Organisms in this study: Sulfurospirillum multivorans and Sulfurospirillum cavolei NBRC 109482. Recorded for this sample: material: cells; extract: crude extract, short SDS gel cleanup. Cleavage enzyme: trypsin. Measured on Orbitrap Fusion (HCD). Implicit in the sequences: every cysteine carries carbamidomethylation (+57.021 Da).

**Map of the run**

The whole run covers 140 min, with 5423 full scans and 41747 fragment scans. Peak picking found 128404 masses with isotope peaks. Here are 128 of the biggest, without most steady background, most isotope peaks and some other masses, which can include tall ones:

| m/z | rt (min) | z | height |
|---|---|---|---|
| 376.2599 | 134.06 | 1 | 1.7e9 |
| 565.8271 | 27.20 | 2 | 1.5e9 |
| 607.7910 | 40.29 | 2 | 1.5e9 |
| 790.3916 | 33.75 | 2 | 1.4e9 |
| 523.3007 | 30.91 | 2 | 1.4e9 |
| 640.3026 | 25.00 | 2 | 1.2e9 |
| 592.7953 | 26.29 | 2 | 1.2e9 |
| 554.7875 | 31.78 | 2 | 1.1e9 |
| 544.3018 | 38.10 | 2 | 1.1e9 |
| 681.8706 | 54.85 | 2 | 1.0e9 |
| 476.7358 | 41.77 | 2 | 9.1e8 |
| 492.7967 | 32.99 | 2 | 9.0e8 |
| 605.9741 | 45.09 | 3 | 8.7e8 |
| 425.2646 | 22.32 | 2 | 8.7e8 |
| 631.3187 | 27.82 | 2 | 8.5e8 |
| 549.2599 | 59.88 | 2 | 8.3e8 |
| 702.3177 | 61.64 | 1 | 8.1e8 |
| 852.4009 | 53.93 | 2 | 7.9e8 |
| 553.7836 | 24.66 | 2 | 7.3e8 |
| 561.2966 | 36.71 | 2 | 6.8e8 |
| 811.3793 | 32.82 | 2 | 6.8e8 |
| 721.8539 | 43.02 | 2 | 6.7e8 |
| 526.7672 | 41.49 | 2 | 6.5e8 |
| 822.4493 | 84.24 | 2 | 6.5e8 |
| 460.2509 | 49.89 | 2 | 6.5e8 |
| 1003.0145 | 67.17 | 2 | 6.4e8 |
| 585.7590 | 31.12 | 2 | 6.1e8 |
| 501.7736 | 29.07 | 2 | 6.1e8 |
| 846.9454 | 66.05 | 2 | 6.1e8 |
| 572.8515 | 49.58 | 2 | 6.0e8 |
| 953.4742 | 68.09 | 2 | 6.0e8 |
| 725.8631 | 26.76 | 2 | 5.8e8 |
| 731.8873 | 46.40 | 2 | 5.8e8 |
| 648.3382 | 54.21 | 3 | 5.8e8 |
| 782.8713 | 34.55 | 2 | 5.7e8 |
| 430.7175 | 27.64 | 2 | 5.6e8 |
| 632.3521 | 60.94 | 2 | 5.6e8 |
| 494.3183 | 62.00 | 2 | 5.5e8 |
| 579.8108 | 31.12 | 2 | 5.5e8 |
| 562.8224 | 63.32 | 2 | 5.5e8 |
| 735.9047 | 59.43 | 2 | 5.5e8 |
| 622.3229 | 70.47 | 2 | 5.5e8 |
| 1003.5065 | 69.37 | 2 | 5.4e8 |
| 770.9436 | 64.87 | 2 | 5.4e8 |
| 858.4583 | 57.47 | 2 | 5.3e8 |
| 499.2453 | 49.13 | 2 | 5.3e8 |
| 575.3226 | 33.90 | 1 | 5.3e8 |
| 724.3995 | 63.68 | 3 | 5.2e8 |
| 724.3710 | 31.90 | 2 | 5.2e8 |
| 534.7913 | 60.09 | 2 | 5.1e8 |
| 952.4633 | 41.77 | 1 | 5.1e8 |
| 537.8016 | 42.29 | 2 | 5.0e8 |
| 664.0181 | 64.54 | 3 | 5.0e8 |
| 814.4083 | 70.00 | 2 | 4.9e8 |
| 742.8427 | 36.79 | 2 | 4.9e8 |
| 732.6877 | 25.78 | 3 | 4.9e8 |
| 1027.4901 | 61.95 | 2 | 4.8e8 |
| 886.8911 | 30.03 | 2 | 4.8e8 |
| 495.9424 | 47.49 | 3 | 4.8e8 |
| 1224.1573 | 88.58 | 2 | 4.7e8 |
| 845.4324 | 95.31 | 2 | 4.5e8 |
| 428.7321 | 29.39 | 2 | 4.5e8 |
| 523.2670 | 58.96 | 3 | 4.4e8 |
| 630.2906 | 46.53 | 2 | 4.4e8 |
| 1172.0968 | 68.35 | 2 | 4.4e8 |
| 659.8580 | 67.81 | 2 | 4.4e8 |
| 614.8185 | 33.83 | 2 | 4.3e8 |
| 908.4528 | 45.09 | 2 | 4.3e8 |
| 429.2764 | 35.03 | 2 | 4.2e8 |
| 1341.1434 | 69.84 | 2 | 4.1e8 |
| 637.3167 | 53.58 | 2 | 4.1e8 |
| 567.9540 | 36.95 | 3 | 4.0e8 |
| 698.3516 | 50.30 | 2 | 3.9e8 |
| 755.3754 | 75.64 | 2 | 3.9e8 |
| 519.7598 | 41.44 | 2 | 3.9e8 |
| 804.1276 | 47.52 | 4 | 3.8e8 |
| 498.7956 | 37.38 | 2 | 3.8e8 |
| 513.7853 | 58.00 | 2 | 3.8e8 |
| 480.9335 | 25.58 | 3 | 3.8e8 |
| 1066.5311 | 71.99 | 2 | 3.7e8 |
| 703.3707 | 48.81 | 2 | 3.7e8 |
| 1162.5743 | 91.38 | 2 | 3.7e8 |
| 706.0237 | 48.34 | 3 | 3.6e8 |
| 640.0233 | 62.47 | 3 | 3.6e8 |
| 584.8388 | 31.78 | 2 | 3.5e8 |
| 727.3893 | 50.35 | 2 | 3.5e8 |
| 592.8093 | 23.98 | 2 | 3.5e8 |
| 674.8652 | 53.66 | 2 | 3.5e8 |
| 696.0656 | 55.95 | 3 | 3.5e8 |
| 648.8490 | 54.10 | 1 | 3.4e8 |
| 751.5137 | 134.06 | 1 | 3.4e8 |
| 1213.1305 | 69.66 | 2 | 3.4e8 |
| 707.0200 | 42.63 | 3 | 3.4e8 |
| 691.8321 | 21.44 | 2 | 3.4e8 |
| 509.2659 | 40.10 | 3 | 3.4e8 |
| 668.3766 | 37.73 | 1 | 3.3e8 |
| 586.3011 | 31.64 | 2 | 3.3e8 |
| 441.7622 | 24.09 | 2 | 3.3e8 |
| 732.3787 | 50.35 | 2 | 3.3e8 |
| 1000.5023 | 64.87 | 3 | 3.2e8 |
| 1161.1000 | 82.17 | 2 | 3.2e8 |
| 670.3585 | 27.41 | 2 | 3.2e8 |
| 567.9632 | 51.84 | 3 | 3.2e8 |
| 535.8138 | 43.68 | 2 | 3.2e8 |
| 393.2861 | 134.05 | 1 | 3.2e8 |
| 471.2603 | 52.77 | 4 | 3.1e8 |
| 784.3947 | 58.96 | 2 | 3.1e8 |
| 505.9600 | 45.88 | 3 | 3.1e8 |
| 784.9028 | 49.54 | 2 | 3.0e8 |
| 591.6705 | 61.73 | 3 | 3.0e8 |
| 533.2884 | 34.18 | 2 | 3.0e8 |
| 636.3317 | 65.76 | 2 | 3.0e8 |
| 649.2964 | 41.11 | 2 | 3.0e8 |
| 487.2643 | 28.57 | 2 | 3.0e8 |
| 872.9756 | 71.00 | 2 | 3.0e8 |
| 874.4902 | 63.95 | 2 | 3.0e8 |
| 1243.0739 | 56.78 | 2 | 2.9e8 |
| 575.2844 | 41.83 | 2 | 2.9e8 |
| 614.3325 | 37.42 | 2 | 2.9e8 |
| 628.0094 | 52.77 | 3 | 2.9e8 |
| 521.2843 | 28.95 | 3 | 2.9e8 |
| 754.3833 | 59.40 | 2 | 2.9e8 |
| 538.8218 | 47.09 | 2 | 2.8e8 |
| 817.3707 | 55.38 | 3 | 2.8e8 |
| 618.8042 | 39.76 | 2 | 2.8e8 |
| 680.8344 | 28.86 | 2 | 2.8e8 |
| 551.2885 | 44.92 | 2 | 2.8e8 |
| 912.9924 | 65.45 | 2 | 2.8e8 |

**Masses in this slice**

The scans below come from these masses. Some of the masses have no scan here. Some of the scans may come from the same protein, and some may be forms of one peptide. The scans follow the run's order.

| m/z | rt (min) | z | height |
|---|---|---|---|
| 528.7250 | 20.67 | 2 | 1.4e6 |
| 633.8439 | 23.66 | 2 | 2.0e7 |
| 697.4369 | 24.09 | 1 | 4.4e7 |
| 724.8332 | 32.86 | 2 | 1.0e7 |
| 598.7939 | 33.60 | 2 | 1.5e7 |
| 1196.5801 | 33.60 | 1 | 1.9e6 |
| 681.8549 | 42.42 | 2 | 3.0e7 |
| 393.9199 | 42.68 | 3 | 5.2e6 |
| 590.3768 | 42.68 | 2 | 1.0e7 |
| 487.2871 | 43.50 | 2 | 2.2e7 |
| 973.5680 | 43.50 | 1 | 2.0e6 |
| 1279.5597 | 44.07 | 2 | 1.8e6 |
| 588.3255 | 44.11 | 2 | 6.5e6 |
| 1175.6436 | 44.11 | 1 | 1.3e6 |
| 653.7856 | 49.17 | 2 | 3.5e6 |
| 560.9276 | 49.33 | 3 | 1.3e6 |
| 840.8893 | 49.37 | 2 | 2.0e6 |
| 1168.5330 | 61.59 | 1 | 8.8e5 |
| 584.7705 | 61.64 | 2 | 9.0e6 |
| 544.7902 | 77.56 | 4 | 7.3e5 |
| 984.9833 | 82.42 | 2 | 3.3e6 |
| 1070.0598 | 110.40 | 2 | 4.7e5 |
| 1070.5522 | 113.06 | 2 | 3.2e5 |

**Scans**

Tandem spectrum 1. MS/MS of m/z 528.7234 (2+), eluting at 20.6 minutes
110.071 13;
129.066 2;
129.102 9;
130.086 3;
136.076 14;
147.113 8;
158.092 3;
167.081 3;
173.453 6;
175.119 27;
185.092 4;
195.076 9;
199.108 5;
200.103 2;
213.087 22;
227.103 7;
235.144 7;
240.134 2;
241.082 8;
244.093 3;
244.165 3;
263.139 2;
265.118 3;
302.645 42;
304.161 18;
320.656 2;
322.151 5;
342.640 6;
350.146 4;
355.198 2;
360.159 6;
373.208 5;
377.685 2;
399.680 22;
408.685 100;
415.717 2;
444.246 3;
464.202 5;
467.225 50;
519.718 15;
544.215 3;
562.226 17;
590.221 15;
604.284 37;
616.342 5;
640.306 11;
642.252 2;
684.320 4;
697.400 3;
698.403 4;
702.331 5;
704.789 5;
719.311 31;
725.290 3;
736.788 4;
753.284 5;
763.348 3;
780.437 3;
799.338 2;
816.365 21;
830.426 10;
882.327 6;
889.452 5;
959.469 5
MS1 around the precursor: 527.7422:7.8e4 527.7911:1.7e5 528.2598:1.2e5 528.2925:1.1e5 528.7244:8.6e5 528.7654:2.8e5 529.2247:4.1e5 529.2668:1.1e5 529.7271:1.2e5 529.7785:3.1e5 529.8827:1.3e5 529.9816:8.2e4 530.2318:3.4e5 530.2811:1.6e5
Matched peaks: 175.119 y1, 304.161 y2, 467.225 y3, 604.284 y4, 302.645 y4^2, 719.311 y5, 360.159 y5^2, 816.365 y6, 408.685 y6^2, 241.082 b2, 590.221 b5, 753.284 b6, 882.327 b7, 158.092 y1-17, 799.338 y6-17, 399.680 y6-18^2, 464.202 y7-18^2, 213.087 a2, 562.226 a5, 725.290 a6, 519.718 prec-18^2, 199.108 internal EP-28, 227.103 internal EP, 350.146 internal PDH, 642.252 internal PDHYE, 110.071 Imm-H, 136.076 Imm-Y
ID: (pyro)-QEPDHYER
Certainty: 0.99

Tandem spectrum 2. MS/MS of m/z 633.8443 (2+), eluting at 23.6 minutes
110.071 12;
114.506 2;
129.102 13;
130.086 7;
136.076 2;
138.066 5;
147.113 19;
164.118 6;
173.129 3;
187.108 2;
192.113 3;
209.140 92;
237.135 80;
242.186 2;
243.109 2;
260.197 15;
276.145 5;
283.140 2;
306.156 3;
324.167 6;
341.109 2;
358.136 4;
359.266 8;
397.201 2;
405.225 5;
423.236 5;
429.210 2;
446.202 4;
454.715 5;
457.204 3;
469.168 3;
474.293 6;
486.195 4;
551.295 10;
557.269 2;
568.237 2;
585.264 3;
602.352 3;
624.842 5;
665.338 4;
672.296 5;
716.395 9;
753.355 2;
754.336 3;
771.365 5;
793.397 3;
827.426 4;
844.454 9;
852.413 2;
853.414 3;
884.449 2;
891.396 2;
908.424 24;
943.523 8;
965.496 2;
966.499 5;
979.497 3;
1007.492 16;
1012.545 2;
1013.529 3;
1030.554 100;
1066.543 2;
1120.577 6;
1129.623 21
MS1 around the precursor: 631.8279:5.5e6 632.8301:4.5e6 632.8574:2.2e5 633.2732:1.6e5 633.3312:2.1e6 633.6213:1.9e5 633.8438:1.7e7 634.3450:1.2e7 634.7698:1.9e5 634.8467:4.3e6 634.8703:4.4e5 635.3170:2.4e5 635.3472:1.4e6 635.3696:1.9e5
Matched peaks: 147.113 y1, 260.197 y2, 359.266 y3, 474.293 y4, 602.352 y5, 716.395 y6, 844.454 y7, 943.523 y8, 1030.554 y9, 1129.623 y10, 237.135 b2, 324.167 b3, 423.236 b4, 551.295 b5, 665.338 b6, 793.397 b7, 397.201 b7^2, 908.424 b8, 454.715 b8^2, 1007.492 b9, 1120.577 b10, 129.102 y1-18, 130.086 y1-17, 242.186 y2-18, 827.426 y7-17, 1012.545 y9-18, 1013.529 y9-17, 306.156 b3-18, 405.225 b4-18, 891.396 b8-17, 446.202 b8-17^2, 209.140 a2, 979.497 a9, 624.842 prec-18^2, 187.108 internal VS, 243.109 internal QN, 358.136 internal NQD, 429.210 internal SVQN, 457.204 internal NQDV, 486.195 internal QNQD, 110.071 Imm-H
ID: HVSVQNQDVLK
Certainty: 0.99

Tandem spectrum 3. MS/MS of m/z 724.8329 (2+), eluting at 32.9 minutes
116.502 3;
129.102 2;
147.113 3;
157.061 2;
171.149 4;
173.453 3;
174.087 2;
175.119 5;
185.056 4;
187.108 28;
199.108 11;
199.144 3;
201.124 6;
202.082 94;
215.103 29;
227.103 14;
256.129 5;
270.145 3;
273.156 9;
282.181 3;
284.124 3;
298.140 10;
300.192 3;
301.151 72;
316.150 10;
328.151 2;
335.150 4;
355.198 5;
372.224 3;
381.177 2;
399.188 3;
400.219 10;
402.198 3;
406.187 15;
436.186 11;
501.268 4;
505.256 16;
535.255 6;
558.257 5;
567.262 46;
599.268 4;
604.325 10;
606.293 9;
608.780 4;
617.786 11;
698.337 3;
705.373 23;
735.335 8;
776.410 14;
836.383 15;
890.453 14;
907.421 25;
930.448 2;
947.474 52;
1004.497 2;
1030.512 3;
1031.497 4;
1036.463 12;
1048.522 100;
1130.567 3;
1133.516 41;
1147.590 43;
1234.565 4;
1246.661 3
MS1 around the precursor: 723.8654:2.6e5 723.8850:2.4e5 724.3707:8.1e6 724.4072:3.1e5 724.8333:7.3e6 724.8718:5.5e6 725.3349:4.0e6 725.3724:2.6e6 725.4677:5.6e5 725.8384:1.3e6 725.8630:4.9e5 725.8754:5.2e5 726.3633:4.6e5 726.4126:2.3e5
Matched peaks: 147.113 y1, 436.186 y3, 535.255 y4, 606.293 y5, 735.335 y6, 836.383 y7, 907.421 y8, 1036.463 y9, 1133.516 y10, 567.262 y10^2, 1234.565 y11, 617.786 y11^2, 215.103 b2, 316.150 b3, 129.102 y1-18, 558.257 y10-18^2, 608.780 y11-18^2, 298.140 b3-18, 187.108 a2, 328.151 internal TPE, 399.188 internal TPEA, 599.268 internal PEATEA
ID: DVTPEATEAVCEK
Certainty: 0.99
Likely also present: SNVVTGNATVVACR, charge 2, m/z 724.37; its peaks: 175.119 y1, 202.082 b2, 301.151 b3, 335.150 y2, 400.219 b4, 406.187 y3, 501.268 b5, 505.256 y4, 604.325 y5, 705.373 y6, 776.410 y7, 890.453 y8, 947.474 y9, 1048.522 y10, 1147.590 y11, 1246.661 y12

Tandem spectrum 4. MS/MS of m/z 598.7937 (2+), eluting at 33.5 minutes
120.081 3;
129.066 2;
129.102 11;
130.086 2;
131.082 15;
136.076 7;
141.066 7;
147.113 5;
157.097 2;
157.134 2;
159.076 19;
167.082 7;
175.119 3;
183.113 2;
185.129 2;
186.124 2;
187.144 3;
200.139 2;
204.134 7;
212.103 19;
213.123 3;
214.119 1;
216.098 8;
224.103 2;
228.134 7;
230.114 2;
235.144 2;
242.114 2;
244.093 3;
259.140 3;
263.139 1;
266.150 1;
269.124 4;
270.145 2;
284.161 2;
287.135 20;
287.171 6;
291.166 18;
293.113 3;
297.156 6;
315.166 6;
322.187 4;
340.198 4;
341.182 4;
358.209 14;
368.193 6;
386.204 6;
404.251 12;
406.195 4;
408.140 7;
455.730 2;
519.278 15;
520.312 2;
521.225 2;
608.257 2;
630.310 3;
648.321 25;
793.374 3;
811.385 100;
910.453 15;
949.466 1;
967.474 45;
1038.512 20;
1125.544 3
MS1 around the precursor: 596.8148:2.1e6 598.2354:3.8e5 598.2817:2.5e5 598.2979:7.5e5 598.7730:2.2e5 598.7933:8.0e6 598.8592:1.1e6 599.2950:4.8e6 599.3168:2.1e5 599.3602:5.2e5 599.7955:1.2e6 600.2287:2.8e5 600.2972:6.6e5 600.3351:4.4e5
Matched peaks: 147.113 y1, 204.134 y2, 291.166 y3, 404.251 y4, 519.278 y5, 648.321 y6, 811.385 y7, 406.195 y7^2, 910.453 y8, 455.730 y8^2, 967.474 y9, 1038.512 y10, 1125.544 y11, 159.076 b2, 230.114 b3, 287.135 b4, 386.204 b5, 129.102 y1-18, 130.086 y1-17, 186.124 y2-18, 630.310 y6-18, 793.374 y7-18, 949.466 y9-18, 141.066 b2-18, 212.103 b3-18, 269.124 b4-18, 368.193 b5-18, 131.082 a2, 259.140 a4, 358.209 a5, 129.066 internal AG, 157.097 internal GV, 216.098 internal SAG, 228.134 internal AGV, 235.144 internal VY-28, 263.139 internal VY, 293.113 internal YE, 315.166 internal SAGV, 408.140 internal YED, 521.225 internal YEDL, 136.076 Imm-Y
ID: ASAGVYEDLSGK
Certainty: 0.99

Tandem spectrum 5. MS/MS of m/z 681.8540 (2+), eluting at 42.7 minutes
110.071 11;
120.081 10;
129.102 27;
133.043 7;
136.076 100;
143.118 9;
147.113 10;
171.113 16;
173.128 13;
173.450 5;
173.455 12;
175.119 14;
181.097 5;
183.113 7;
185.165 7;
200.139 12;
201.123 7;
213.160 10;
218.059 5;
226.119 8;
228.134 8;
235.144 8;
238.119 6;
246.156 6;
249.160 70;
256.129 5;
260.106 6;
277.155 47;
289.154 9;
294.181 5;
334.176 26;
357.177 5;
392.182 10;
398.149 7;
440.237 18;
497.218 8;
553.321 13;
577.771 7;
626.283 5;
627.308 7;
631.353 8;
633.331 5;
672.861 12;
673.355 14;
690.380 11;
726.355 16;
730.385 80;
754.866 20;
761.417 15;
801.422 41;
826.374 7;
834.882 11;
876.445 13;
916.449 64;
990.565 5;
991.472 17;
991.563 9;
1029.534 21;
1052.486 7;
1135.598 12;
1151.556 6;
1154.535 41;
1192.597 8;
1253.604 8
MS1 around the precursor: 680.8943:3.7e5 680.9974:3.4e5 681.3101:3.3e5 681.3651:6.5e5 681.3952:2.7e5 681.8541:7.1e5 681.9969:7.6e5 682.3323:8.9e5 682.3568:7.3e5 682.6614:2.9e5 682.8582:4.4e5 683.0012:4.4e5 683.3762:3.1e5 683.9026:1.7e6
Matched peaks: 175.119 y1, 801.422 y8, 916.449 y9, 1029.534 y10, 1192.597 y11, 171.113 b2, 334.176 b3, 633.331 b6, 143.118 a2, 238.119 internal APS-18, 256.129 internal APS, 392.182 internal YID, 136.076 Imm-Y
ID: VAYIDAPSGLNSR
Certainty: 0.99

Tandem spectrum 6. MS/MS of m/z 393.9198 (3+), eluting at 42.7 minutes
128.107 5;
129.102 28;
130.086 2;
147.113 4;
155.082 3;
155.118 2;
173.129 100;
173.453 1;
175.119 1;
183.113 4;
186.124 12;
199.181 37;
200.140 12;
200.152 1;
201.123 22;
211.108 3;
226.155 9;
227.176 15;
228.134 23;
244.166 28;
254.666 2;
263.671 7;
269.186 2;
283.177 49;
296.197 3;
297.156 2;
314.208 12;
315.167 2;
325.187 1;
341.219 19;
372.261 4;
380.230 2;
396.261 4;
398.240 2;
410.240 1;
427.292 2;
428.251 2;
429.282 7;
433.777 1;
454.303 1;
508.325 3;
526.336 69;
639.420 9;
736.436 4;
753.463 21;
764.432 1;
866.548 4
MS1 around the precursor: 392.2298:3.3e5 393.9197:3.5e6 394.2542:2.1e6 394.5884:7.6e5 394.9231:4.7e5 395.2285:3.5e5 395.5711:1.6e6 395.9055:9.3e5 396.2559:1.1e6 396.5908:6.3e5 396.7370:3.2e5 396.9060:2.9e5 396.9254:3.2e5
Matched peaks: 147.113 y1, 244.166 y2, 372.261 y3, 429.282 y4, 526.336 y5, 263.671 y5^2, 639.420 y6, 753.463 y7, 866.548 y8, 433.777 y8^2, 201.123 b2, 314.208 b3, 427.292 b4, 129.102 y1-18, 130.086 y1-17, 226.155 y2-18, 736.436 y7-17, 183.113 b2-18, 296.197 b3-18, 173.129 a2, 155.082 internal PG, 186.124 internal GK, 199.181 internal LI-28, 200.140 internal IN-28, 227.176 internal LI, 228.134 internal IN, 283.177 internal PGK, 325.187 internal NLP, 341.219 internal IIN, 380.230 internal PGKP, 396.261 internal LPGK, 454.303 internal LIIN
ID: SLIINLPGKPK
Certainty: 0.99

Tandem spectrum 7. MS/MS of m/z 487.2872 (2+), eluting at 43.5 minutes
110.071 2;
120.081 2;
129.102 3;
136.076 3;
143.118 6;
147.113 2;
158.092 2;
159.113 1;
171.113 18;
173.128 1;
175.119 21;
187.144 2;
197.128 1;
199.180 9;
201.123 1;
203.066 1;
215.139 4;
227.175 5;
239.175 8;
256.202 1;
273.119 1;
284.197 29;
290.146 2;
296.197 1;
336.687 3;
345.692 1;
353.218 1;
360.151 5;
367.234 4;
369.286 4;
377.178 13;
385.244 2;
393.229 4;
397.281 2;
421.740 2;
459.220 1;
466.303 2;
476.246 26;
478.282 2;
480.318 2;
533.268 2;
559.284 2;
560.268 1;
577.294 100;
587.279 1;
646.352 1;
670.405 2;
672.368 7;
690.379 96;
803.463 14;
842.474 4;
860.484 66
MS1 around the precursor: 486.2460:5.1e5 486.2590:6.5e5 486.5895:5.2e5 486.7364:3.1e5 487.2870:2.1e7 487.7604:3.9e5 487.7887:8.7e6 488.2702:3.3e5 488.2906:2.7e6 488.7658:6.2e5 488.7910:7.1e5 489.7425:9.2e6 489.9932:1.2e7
Matched peaks: 175.119 y1, 290.146 y2, 377.178 y3, 476.246 y4, 577.294 y5, 690.379 y6, 345.692 y6^2, 803.463 y7, 860.484 y8, 171.113 b2, 284.197 b3, 397.281 b4, 158.092 y1-17, 273.119 y2-17, 360.151 y3-17, 459.220 y4-17, 559.284 y5-18, 560.268 y5-17, 672.368 y6-18, 336.687 y6-18^2, 393.229 y7-18^2, 842.474 y8-18, 421.740 y8-18^2, 480.318 b5-18, 143.118 a2, 256.202 a3, 369.286 a4, 478.282 prec-18^2, 173.128 internal TV-28, 187.144 internal LT-28, 197.128 internal LT-18, 199.180 internal IL-28, 201.123 internal TV, 203.066 internal SD, 215.139 internal LT, 227.175 internal IL, 385.244 internal GILT
ID: IGILTVSDR
Certainty: 0.99

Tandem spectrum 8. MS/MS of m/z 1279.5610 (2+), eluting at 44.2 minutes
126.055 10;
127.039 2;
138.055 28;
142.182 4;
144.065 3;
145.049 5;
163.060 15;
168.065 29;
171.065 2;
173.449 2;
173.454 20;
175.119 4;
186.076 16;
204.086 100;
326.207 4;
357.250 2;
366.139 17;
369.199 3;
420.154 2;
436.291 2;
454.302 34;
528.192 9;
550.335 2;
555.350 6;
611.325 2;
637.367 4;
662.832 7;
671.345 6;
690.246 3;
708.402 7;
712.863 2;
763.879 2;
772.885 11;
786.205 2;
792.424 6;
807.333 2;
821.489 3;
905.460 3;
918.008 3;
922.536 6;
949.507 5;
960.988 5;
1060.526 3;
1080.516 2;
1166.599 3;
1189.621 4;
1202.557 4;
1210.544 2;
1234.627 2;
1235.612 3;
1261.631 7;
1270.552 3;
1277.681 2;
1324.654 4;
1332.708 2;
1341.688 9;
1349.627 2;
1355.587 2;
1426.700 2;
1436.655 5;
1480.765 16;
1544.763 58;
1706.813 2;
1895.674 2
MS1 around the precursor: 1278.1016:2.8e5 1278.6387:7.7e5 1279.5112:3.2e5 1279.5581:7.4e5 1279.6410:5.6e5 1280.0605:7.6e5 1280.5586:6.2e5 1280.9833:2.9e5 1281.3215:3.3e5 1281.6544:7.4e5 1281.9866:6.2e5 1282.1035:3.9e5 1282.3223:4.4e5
Matched peaks: no assignments
ID: unassigned

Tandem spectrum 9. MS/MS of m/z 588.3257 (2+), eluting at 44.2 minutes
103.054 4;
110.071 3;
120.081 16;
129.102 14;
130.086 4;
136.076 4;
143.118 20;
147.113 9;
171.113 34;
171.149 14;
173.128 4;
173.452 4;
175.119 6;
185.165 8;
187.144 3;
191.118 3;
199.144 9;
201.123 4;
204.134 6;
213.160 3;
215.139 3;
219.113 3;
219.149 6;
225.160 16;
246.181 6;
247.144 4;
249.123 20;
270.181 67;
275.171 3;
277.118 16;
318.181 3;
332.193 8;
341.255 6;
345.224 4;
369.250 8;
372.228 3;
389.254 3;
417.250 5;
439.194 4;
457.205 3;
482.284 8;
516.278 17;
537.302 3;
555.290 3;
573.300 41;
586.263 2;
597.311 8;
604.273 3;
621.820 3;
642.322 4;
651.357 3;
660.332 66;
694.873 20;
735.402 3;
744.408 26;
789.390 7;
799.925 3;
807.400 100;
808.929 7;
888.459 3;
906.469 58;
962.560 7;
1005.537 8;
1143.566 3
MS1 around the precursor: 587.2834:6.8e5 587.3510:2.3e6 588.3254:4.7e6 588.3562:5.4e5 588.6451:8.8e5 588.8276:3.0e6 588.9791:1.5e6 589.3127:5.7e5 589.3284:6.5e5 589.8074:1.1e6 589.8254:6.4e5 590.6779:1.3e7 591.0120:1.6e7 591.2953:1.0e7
Matched peaks: 147.113 y1, 204.134 y2, 275.171 y3, 332.193 y4, 516.278 y6, 573.300 y7, 660.332 y8, 807.400 y9, 906.469 y10, 1005.537 y11, 171.113 b2, 270.181 b3, 369.250 b4, 129.102 y1-18, 130.086 y1-17, 555.290 y7-18, 642.322 y8-18, 789.390 y9-18, 888.459 y10-18, 143.118 a2, 341.255 a4, 171.149 internal VV-28, 185.165 internal LV-28, 199.144 internal VV, 213.160 internal LV, 219.149 internal VF-28, 247.144 internal VF, 120.081 Imm-F
ID: GLVVFSGPSGAGK
Certainty: 0.99

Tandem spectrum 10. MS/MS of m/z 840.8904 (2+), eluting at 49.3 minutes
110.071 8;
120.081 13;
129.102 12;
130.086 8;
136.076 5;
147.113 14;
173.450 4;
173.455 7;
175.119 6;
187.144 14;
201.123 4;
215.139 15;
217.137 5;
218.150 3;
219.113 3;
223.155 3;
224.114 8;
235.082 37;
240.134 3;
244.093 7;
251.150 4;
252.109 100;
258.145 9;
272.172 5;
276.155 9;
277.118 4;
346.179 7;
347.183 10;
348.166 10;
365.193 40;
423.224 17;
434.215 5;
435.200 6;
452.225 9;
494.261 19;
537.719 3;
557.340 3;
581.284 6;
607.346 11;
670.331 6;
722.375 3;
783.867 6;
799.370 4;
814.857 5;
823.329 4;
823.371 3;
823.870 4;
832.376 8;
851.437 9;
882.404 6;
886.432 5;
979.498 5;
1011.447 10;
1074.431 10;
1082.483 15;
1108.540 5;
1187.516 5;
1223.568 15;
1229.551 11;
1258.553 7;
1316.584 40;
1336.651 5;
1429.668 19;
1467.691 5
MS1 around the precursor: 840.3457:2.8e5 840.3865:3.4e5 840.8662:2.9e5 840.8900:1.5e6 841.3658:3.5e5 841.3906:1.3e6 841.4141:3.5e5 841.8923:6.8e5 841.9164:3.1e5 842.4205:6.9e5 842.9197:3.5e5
Matched peaks: 147.113 y1, 276.155 y2, 423.224 y3, 494.261 y4, 607.346 y5, 722.375 y6, 882.404 y7, 1011.447 y8, 1082.483 y9, 1229.551 y10, 1316.584 y11, 1429.668 y12, 783.867 y13^2, 252.109 b2, 365.193 b3, 452.225 b4, 670.331 b6, 799.370 b7, 1074.431 b9, 537.719 b9^2, 1187.516 b10, 1258.553 b11, 129.102 y1-18, 130.086 y1-17, 258.145 y2-18, 235.082 b2-17, 347.183 b3-18, 348.166 b3-17, 434.215 b4-18, 435.200 b4-17, 581.284 b5-18, 224.114 a2, 832.376 prec-17^2, 201.123 internal LS, 219.113 internal FA, 223.155 internal HL-28, 251.150 internal HL, 277.118 internal FE, 110.071 Imm-H, 120.081 Imm-F
ID: NHLSFAECDIAFEK
Certainty: 0.99

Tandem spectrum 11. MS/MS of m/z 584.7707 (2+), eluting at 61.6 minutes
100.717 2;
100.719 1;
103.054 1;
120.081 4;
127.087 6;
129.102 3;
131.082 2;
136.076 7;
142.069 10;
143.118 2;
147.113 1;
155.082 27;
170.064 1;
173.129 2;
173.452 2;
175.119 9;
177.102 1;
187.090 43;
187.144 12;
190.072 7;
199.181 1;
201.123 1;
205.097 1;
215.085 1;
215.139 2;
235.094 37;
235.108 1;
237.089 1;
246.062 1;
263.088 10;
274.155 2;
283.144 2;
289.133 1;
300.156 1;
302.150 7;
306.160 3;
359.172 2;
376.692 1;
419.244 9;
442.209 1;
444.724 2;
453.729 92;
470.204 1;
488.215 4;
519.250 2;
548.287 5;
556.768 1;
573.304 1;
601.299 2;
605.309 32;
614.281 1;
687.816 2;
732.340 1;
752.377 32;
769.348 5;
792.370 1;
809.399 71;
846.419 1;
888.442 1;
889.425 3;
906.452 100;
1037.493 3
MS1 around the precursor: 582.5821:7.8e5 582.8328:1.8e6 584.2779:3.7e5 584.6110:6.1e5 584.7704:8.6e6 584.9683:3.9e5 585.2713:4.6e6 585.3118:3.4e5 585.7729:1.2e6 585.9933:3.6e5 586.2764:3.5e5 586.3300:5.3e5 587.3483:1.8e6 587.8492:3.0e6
Matched peaks: 175.119 y1, 306.160 y2, 419.244 y3, 548.287 y4, 605.309 y5, 752.377 y6, 376.692 y6^2, 809.399 y7, 906.452 y8, 453.729 y8^2, 1037.493 y9, 519.250 y9^2, 263.088 b2, 289.133 y2-17, 792.370 y7-17, 888.442 y8-18, 889.425 y8-17, 444.724 y8-18^2, 235.094 a2, 127.087 internal PG-28, 155.082 internal PG, 177.102 internal GF-28, 205.097 internal GF, 300.156 internal GEL, 302.150 internal PGF, 359.172 internal PGFG, 488.215 internal PGFGE, 601.299 internal PGFGEL, 120.081 Imm-F
ID: MMPGFGELMR
Certainty: 0.99

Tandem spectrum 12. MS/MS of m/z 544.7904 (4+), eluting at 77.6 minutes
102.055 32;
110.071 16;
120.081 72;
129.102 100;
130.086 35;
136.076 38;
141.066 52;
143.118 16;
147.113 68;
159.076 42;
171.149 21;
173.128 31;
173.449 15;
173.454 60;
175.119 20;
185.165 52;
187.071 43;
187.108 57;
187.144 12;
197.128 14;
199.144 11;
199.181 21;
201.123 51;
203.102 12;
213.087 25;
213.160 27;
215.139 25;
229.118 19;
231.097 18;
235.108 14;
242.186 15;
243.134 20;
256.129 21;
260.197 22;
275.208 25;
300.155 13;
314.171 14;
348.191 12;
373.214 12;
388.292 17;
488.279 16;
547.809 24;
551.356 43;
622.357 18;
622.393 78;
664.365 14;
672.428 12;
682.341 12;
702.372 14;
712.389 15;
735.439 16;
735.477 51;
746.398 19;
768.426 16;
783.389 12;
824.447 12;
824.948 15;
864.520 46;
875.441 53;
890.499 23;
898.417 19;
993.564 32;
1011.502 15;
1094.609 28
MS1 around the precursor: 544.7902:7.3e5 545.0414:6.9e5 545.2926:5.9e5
Matched peaks: 147.113 y1, 275.208 y2, 622.393 y5, 735.477 y6, 864.520 y7, 993.564 y8, 768.426 y13^2, 229.118 b2, 129.102 y1-18, 130.086 y1-17, 488.279 y8-18^2, 201.123 a2, 300.155 internal IGE, 348.191 internal LSF, 102.055 Imm-E, 120.081 Imm-F
ID: IN(deam)EVSPKIGEDEELLSFKK
Certainty: 0.90

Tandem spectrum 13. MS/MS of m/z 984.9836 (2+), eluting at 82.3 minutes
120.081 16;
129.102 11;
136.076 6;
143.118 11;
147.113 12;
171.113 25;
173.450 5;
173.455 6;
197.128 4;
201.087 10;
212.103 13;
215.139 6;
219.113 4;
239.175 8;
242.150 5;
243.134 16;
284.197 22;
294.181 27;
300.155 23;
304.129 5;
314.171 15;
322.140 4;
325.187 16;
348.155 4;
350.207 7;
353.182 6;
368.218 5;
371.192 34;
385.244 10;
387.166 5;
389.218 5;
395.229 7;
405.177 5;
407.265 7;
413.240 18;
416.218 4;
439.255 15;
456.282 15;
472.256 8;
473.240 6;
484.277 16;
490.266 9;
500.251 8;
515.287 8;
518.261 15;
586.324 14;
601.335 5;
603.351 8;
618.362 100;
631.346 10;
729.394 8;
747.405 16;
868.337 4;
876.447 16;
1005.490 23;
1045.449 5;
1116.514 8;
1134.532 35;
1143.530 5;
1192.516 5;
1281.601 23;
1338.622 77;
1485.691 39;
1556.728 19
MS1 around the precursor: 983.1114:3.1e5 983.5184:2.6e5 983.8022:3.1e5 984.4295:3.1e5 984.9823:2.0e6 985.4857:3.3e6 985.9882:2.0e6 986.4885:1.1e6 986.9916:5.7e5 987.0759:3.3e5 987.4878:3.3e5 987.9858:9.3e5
Matched peaks: 147.113 y1, 294.181 y2, 407.265 y3, 618.362 y5, 747.405 y6, 876.447 y7, 1005.490 y8, 1134.532 y9, 1281.601 y10, 1338.622 y11, 1485.691 y12, 1556.728 y13, 171.113 b2, 284.197 b3, 413.240 b4, 484.277 b5, 631.346 b6, 129.102 y1-18, 601.335 y5-17, 729.394 y6-18, 1116.514 y9-18, 395.229 b4-18, 143.118 a2, 385.244 a4, 456.282 a5, 603.351 a6, 201.087 internal EA, 212.103 internal PN, 215.139 internal LE-28, 219.113 internal AF, 243.134 internal LE, 300.155 internal GLE, 314.171 internal LEA, 325.187 internal PNI, 348.155 internal EAF, 371.192 internal GLEA, 405.177 internal EAFG, 472.256 internal PNIF, 120.081 Imm-F
ID: LGLEAFGFEEEEPNIFK
Certainty: 0.99

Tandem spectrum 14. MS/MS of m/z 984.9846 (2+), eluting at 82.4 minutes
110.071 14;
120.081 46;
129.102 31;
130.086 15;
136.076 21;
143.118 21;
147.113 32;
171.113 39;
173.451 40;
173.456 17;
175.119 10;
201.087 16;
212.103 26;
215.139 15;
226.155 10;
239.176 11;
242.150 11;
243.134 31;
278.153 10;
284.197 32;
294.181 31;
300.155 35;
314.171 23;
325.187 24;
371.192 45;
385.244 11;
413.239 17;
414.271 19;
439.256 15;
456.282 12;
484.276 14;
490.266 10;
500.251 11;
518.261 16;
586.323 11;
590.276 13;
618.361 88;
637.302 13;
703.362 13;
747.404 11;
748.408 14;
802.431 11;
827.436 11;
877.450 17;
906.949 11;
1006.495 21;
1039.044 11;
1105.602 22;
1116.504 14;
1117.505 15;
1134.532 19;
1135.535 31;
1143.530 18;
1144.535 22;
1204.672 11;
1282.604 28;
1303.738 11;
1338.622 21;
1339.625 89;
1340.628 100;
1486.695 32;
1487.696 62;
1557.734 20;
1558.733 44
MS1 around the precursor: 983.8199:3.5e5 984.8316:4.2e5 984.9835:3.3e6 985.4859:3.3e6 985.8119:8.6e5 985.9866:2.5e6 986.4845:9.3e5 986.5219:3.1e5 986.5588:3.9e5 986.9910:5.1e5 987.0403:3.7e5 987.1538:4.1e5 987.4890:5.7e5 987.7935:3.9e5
Same precursor as scan 13 and at about the same time. Recurring here: that scan's b4, b5, y1, y2, y5, y6, y9 and y11.
Matched peaks: 147.113 y1, 294.181 y2, 618.361 y5, 747.404 y6, 1134.532 y9, 1338.622 y11, 171.113 b2, 284.197 b3, 413.239 b4, 484.276 b5, 129.102 y1-18, 130.086 y1-17, 1117.505 y9-17, 143.118 a2, 385.244 a4, 456.282 a5, 300.155 internal GLE, 314.171 internal LEA, 325.187 internal PNI, 371.192 internal GLEA, 120.081 Imm-F
ID: LGLEAFGFEEEEPNIFK
Certainty: 0.99

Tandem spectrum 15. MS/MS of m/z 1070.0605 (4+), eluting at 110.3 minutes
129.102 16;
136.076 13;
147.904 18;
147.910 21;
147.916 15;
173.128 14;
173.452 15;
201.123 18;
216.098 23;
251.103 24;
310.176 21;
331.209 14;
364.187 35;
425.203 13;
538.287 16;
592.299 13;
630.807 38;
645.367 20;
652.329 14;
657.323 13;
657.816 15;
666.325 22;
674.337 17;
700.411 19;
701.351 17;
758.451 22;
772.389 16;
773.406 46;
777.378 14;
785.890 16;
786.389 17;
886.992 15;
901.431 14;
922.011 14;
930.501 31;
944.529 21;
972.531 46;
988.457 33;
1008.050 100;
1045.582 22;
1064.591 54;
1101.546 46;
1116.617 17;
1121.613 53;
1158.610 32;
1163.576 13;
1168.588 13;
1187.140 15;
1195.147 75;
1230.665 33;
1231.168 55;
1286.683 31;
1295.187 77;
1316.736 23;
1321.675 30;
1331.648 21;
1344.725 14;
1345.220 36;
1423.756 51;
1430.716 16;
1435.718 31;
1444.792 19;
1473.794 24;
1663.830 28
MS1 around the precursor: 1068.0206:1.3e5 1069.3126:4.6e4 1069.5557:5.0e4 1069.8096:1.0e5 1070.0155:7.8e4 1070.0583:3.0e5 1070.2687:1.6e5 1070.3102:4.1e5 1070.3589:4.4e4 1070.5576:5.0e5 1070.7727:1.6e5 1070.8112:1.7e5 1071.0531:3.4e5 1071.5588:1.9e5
Matched peaks: 645.367 y5, 758.451 y6, 944.529 y7, 1045.582 y8, 1116.617 y9, 1316.736 y11, 1444.792 y12, 922.011 y16^2, 972.531 y17^2, 1008.050 y18^2, 1064.591 y19^2, 1121.613 y20^2, 1195.147 y21^2, 1230.665 y22^2, 1295.187 y23^2, 1344.725 y24^2, 930.501 y25^3, 1423.756 y26^2, 201.123 b2, 674.337 b6, 773.406 b7, 630.807 b12^2, 1331.648 b13, 666.325 b13^2, 1430.716 b14, 129.102 y1-18, 1286.683 y23-17^2, 657.323 b13-18^2, 657.816 b13-17^2, 785.890 b16-18^2, 173.128 a2, 216.098 internal TN, 786.389 b16-18^2 M+1, 1231.168 y22^2 M+1, 1345.220 y24^2 M+1
ID: LSSKEEVTNTNGAVGTVEAFNLATADVIQSLATWINEVRK selected as M+1
Certainty: 0.99

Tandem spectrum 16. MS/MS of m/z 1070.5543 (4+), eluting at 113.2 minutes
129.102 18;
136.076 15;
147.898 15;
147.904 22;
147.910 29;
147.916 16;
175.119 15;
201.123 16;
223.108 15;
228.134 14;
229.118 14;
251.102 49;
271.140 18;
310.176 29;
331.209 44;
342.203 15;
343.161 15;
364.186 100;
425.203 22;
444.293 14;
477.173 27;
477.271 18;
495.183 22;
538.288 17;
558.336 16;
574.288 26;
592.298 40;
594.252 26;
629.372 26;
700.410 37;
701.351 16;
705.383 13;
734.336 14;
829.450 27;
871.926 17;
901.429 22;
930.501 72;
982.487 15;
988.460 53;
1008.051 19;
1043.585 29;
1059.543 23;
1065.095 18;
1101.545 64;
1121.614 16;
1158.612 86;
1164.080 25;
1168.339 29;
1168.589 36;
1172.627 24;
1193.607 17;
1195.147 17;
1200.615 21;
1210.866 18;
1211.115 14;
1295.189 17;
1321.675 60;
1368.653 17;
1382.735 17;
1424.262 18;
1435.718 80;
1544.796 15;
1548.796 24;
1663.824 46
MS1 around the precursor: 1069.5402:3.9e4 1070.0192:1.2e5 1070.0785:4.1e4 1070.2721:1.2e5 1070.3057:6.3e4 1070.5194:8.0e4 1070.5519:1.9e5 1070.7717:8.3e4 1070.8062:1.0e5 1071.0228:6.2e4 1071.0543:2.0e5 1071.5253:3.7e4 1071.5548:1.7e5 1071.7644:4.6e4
Matched peaks: 1008.051 y18^2, 1121.614 y20^2, 1195.147 y21^2, 1295.189 y23^2, 930.501 y25^3, 201.123 b2, 129.102 y1-18
ID: LSSKEEVTNTN(deam)GAVGTVEAFNLATADVIQSLATWINEVRK selected as M+2
Certainty: 0.50
Other possibilities: LSSKEEVTN(deam)TNGAVGTVEAFNLATADVIQSLATWINEVRK selected as M+2 (0.10)

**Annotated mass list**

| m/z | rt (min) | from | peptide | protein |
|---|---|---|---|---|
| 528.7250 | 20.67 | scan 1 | (pyro)-QEPDHYER | recN |
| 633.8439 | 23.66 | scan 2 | HVSVQNQDVLK | Lipoprotein (A0AA86DX03) |
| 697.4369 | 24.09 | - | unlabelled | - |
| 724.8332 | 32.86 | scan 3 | DVTPEATEAVCEK | Molybdopterin adenylyltransferase (A0AA86AM32) |
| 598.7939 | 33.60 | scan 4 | ASAGVYEDLSGK | Molybdopterin adenylyltransferase (A0AA86AM32) |
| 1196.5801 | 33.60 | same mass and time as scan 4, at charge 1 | ASAGVYEDLSGK | Molybdopterin adenylyltransferase (A0AA86AM32) |
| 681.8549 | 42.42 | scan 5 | VAYIDAPSGLNSR | Lipoprotein (A0AA86DX03) |
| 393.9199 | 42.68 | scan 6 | SLIINLPGKPK | Molybdopterin adenylyltransferase (A0AA86AM32) |
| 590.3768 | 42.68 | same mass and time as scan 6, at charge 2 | SLIINLPGKPK | Molybdopterin adenylyltransferase (A0AA86AM32) |
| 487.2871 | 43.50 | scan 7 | IGILTVSDR | Molybdopterin adenylyltransferase (A0AA86AM32) |
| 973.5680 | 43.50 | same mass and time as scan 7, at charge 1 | IGILTVSDR | Molybdopterin adenylyltransferase (A0AA86AM32) |
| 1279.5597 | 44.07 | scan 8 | unlabelled | - |
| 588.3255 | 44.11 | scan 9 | GLVVFSGPSGAGK | recN |
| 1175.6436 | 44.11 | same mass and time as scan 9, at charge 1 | GLVVFSGPSGAGK | recN |
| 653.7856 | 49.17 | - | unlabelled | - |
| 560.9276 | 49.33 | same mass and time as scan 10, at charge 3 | NHLSFAECDIAFEK | recN |
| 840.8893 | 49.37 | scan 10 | NHLSFAECDIAFEK | recN |
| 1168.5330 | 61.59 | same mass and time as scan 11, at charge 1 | MMPGFGELMR | Molybdopterin adenylyltransferase (A0AA86AM32) |
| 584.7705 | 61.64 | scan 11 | MMPGFGELMR | Molybdopterin adenylyltransferase (A0AA86AM32) |
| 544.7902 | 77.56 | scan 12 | IN(deam)EVSPKIGEDEELLSFKK | recN |
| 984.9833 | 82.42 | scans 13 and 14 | LGLEAFGFEEEEPNIFK | recN |
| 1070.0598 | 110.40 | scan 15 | LSSKEEVTNTNGAVGTVEAFNLATADVIQSLATWINEVRK selected as M+1 | Lipoprotein (A0AA86DX03) |
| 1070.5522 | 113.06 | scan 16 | LSSKEEVTNTN(deam)GAVGTVEAFNLATADVIQSLATWINEVRK selected as M+2 (uncertain) | Lipoprotein (A0AA86DX03), if the peptide is right |

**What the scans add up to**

- Scans 1, 9, 10, 12, 13 and 14: 5 peptides of DNA repair protein RecN (recN, A0AA86AKC6). These scans cover residues 13-39, 68-84, 140-147 and 189-207 of its 517 residues.
- Scans 2, 5 and 15: 3 peptides of Lipoprotein (SMUL_0156, A0AA86DX03). These scans cover residues 39-62 and 159-198 of its 198 residues. Scan 16 may belong here too.
- Scans 3, 4, 6, 7 and 11: 5 peptides of Molybdopterin adenylyltransferase (SMUL_1916, A0AA86AM32). These scans cover residues 5-25, 81-103 and 126-136 of its 175 residues.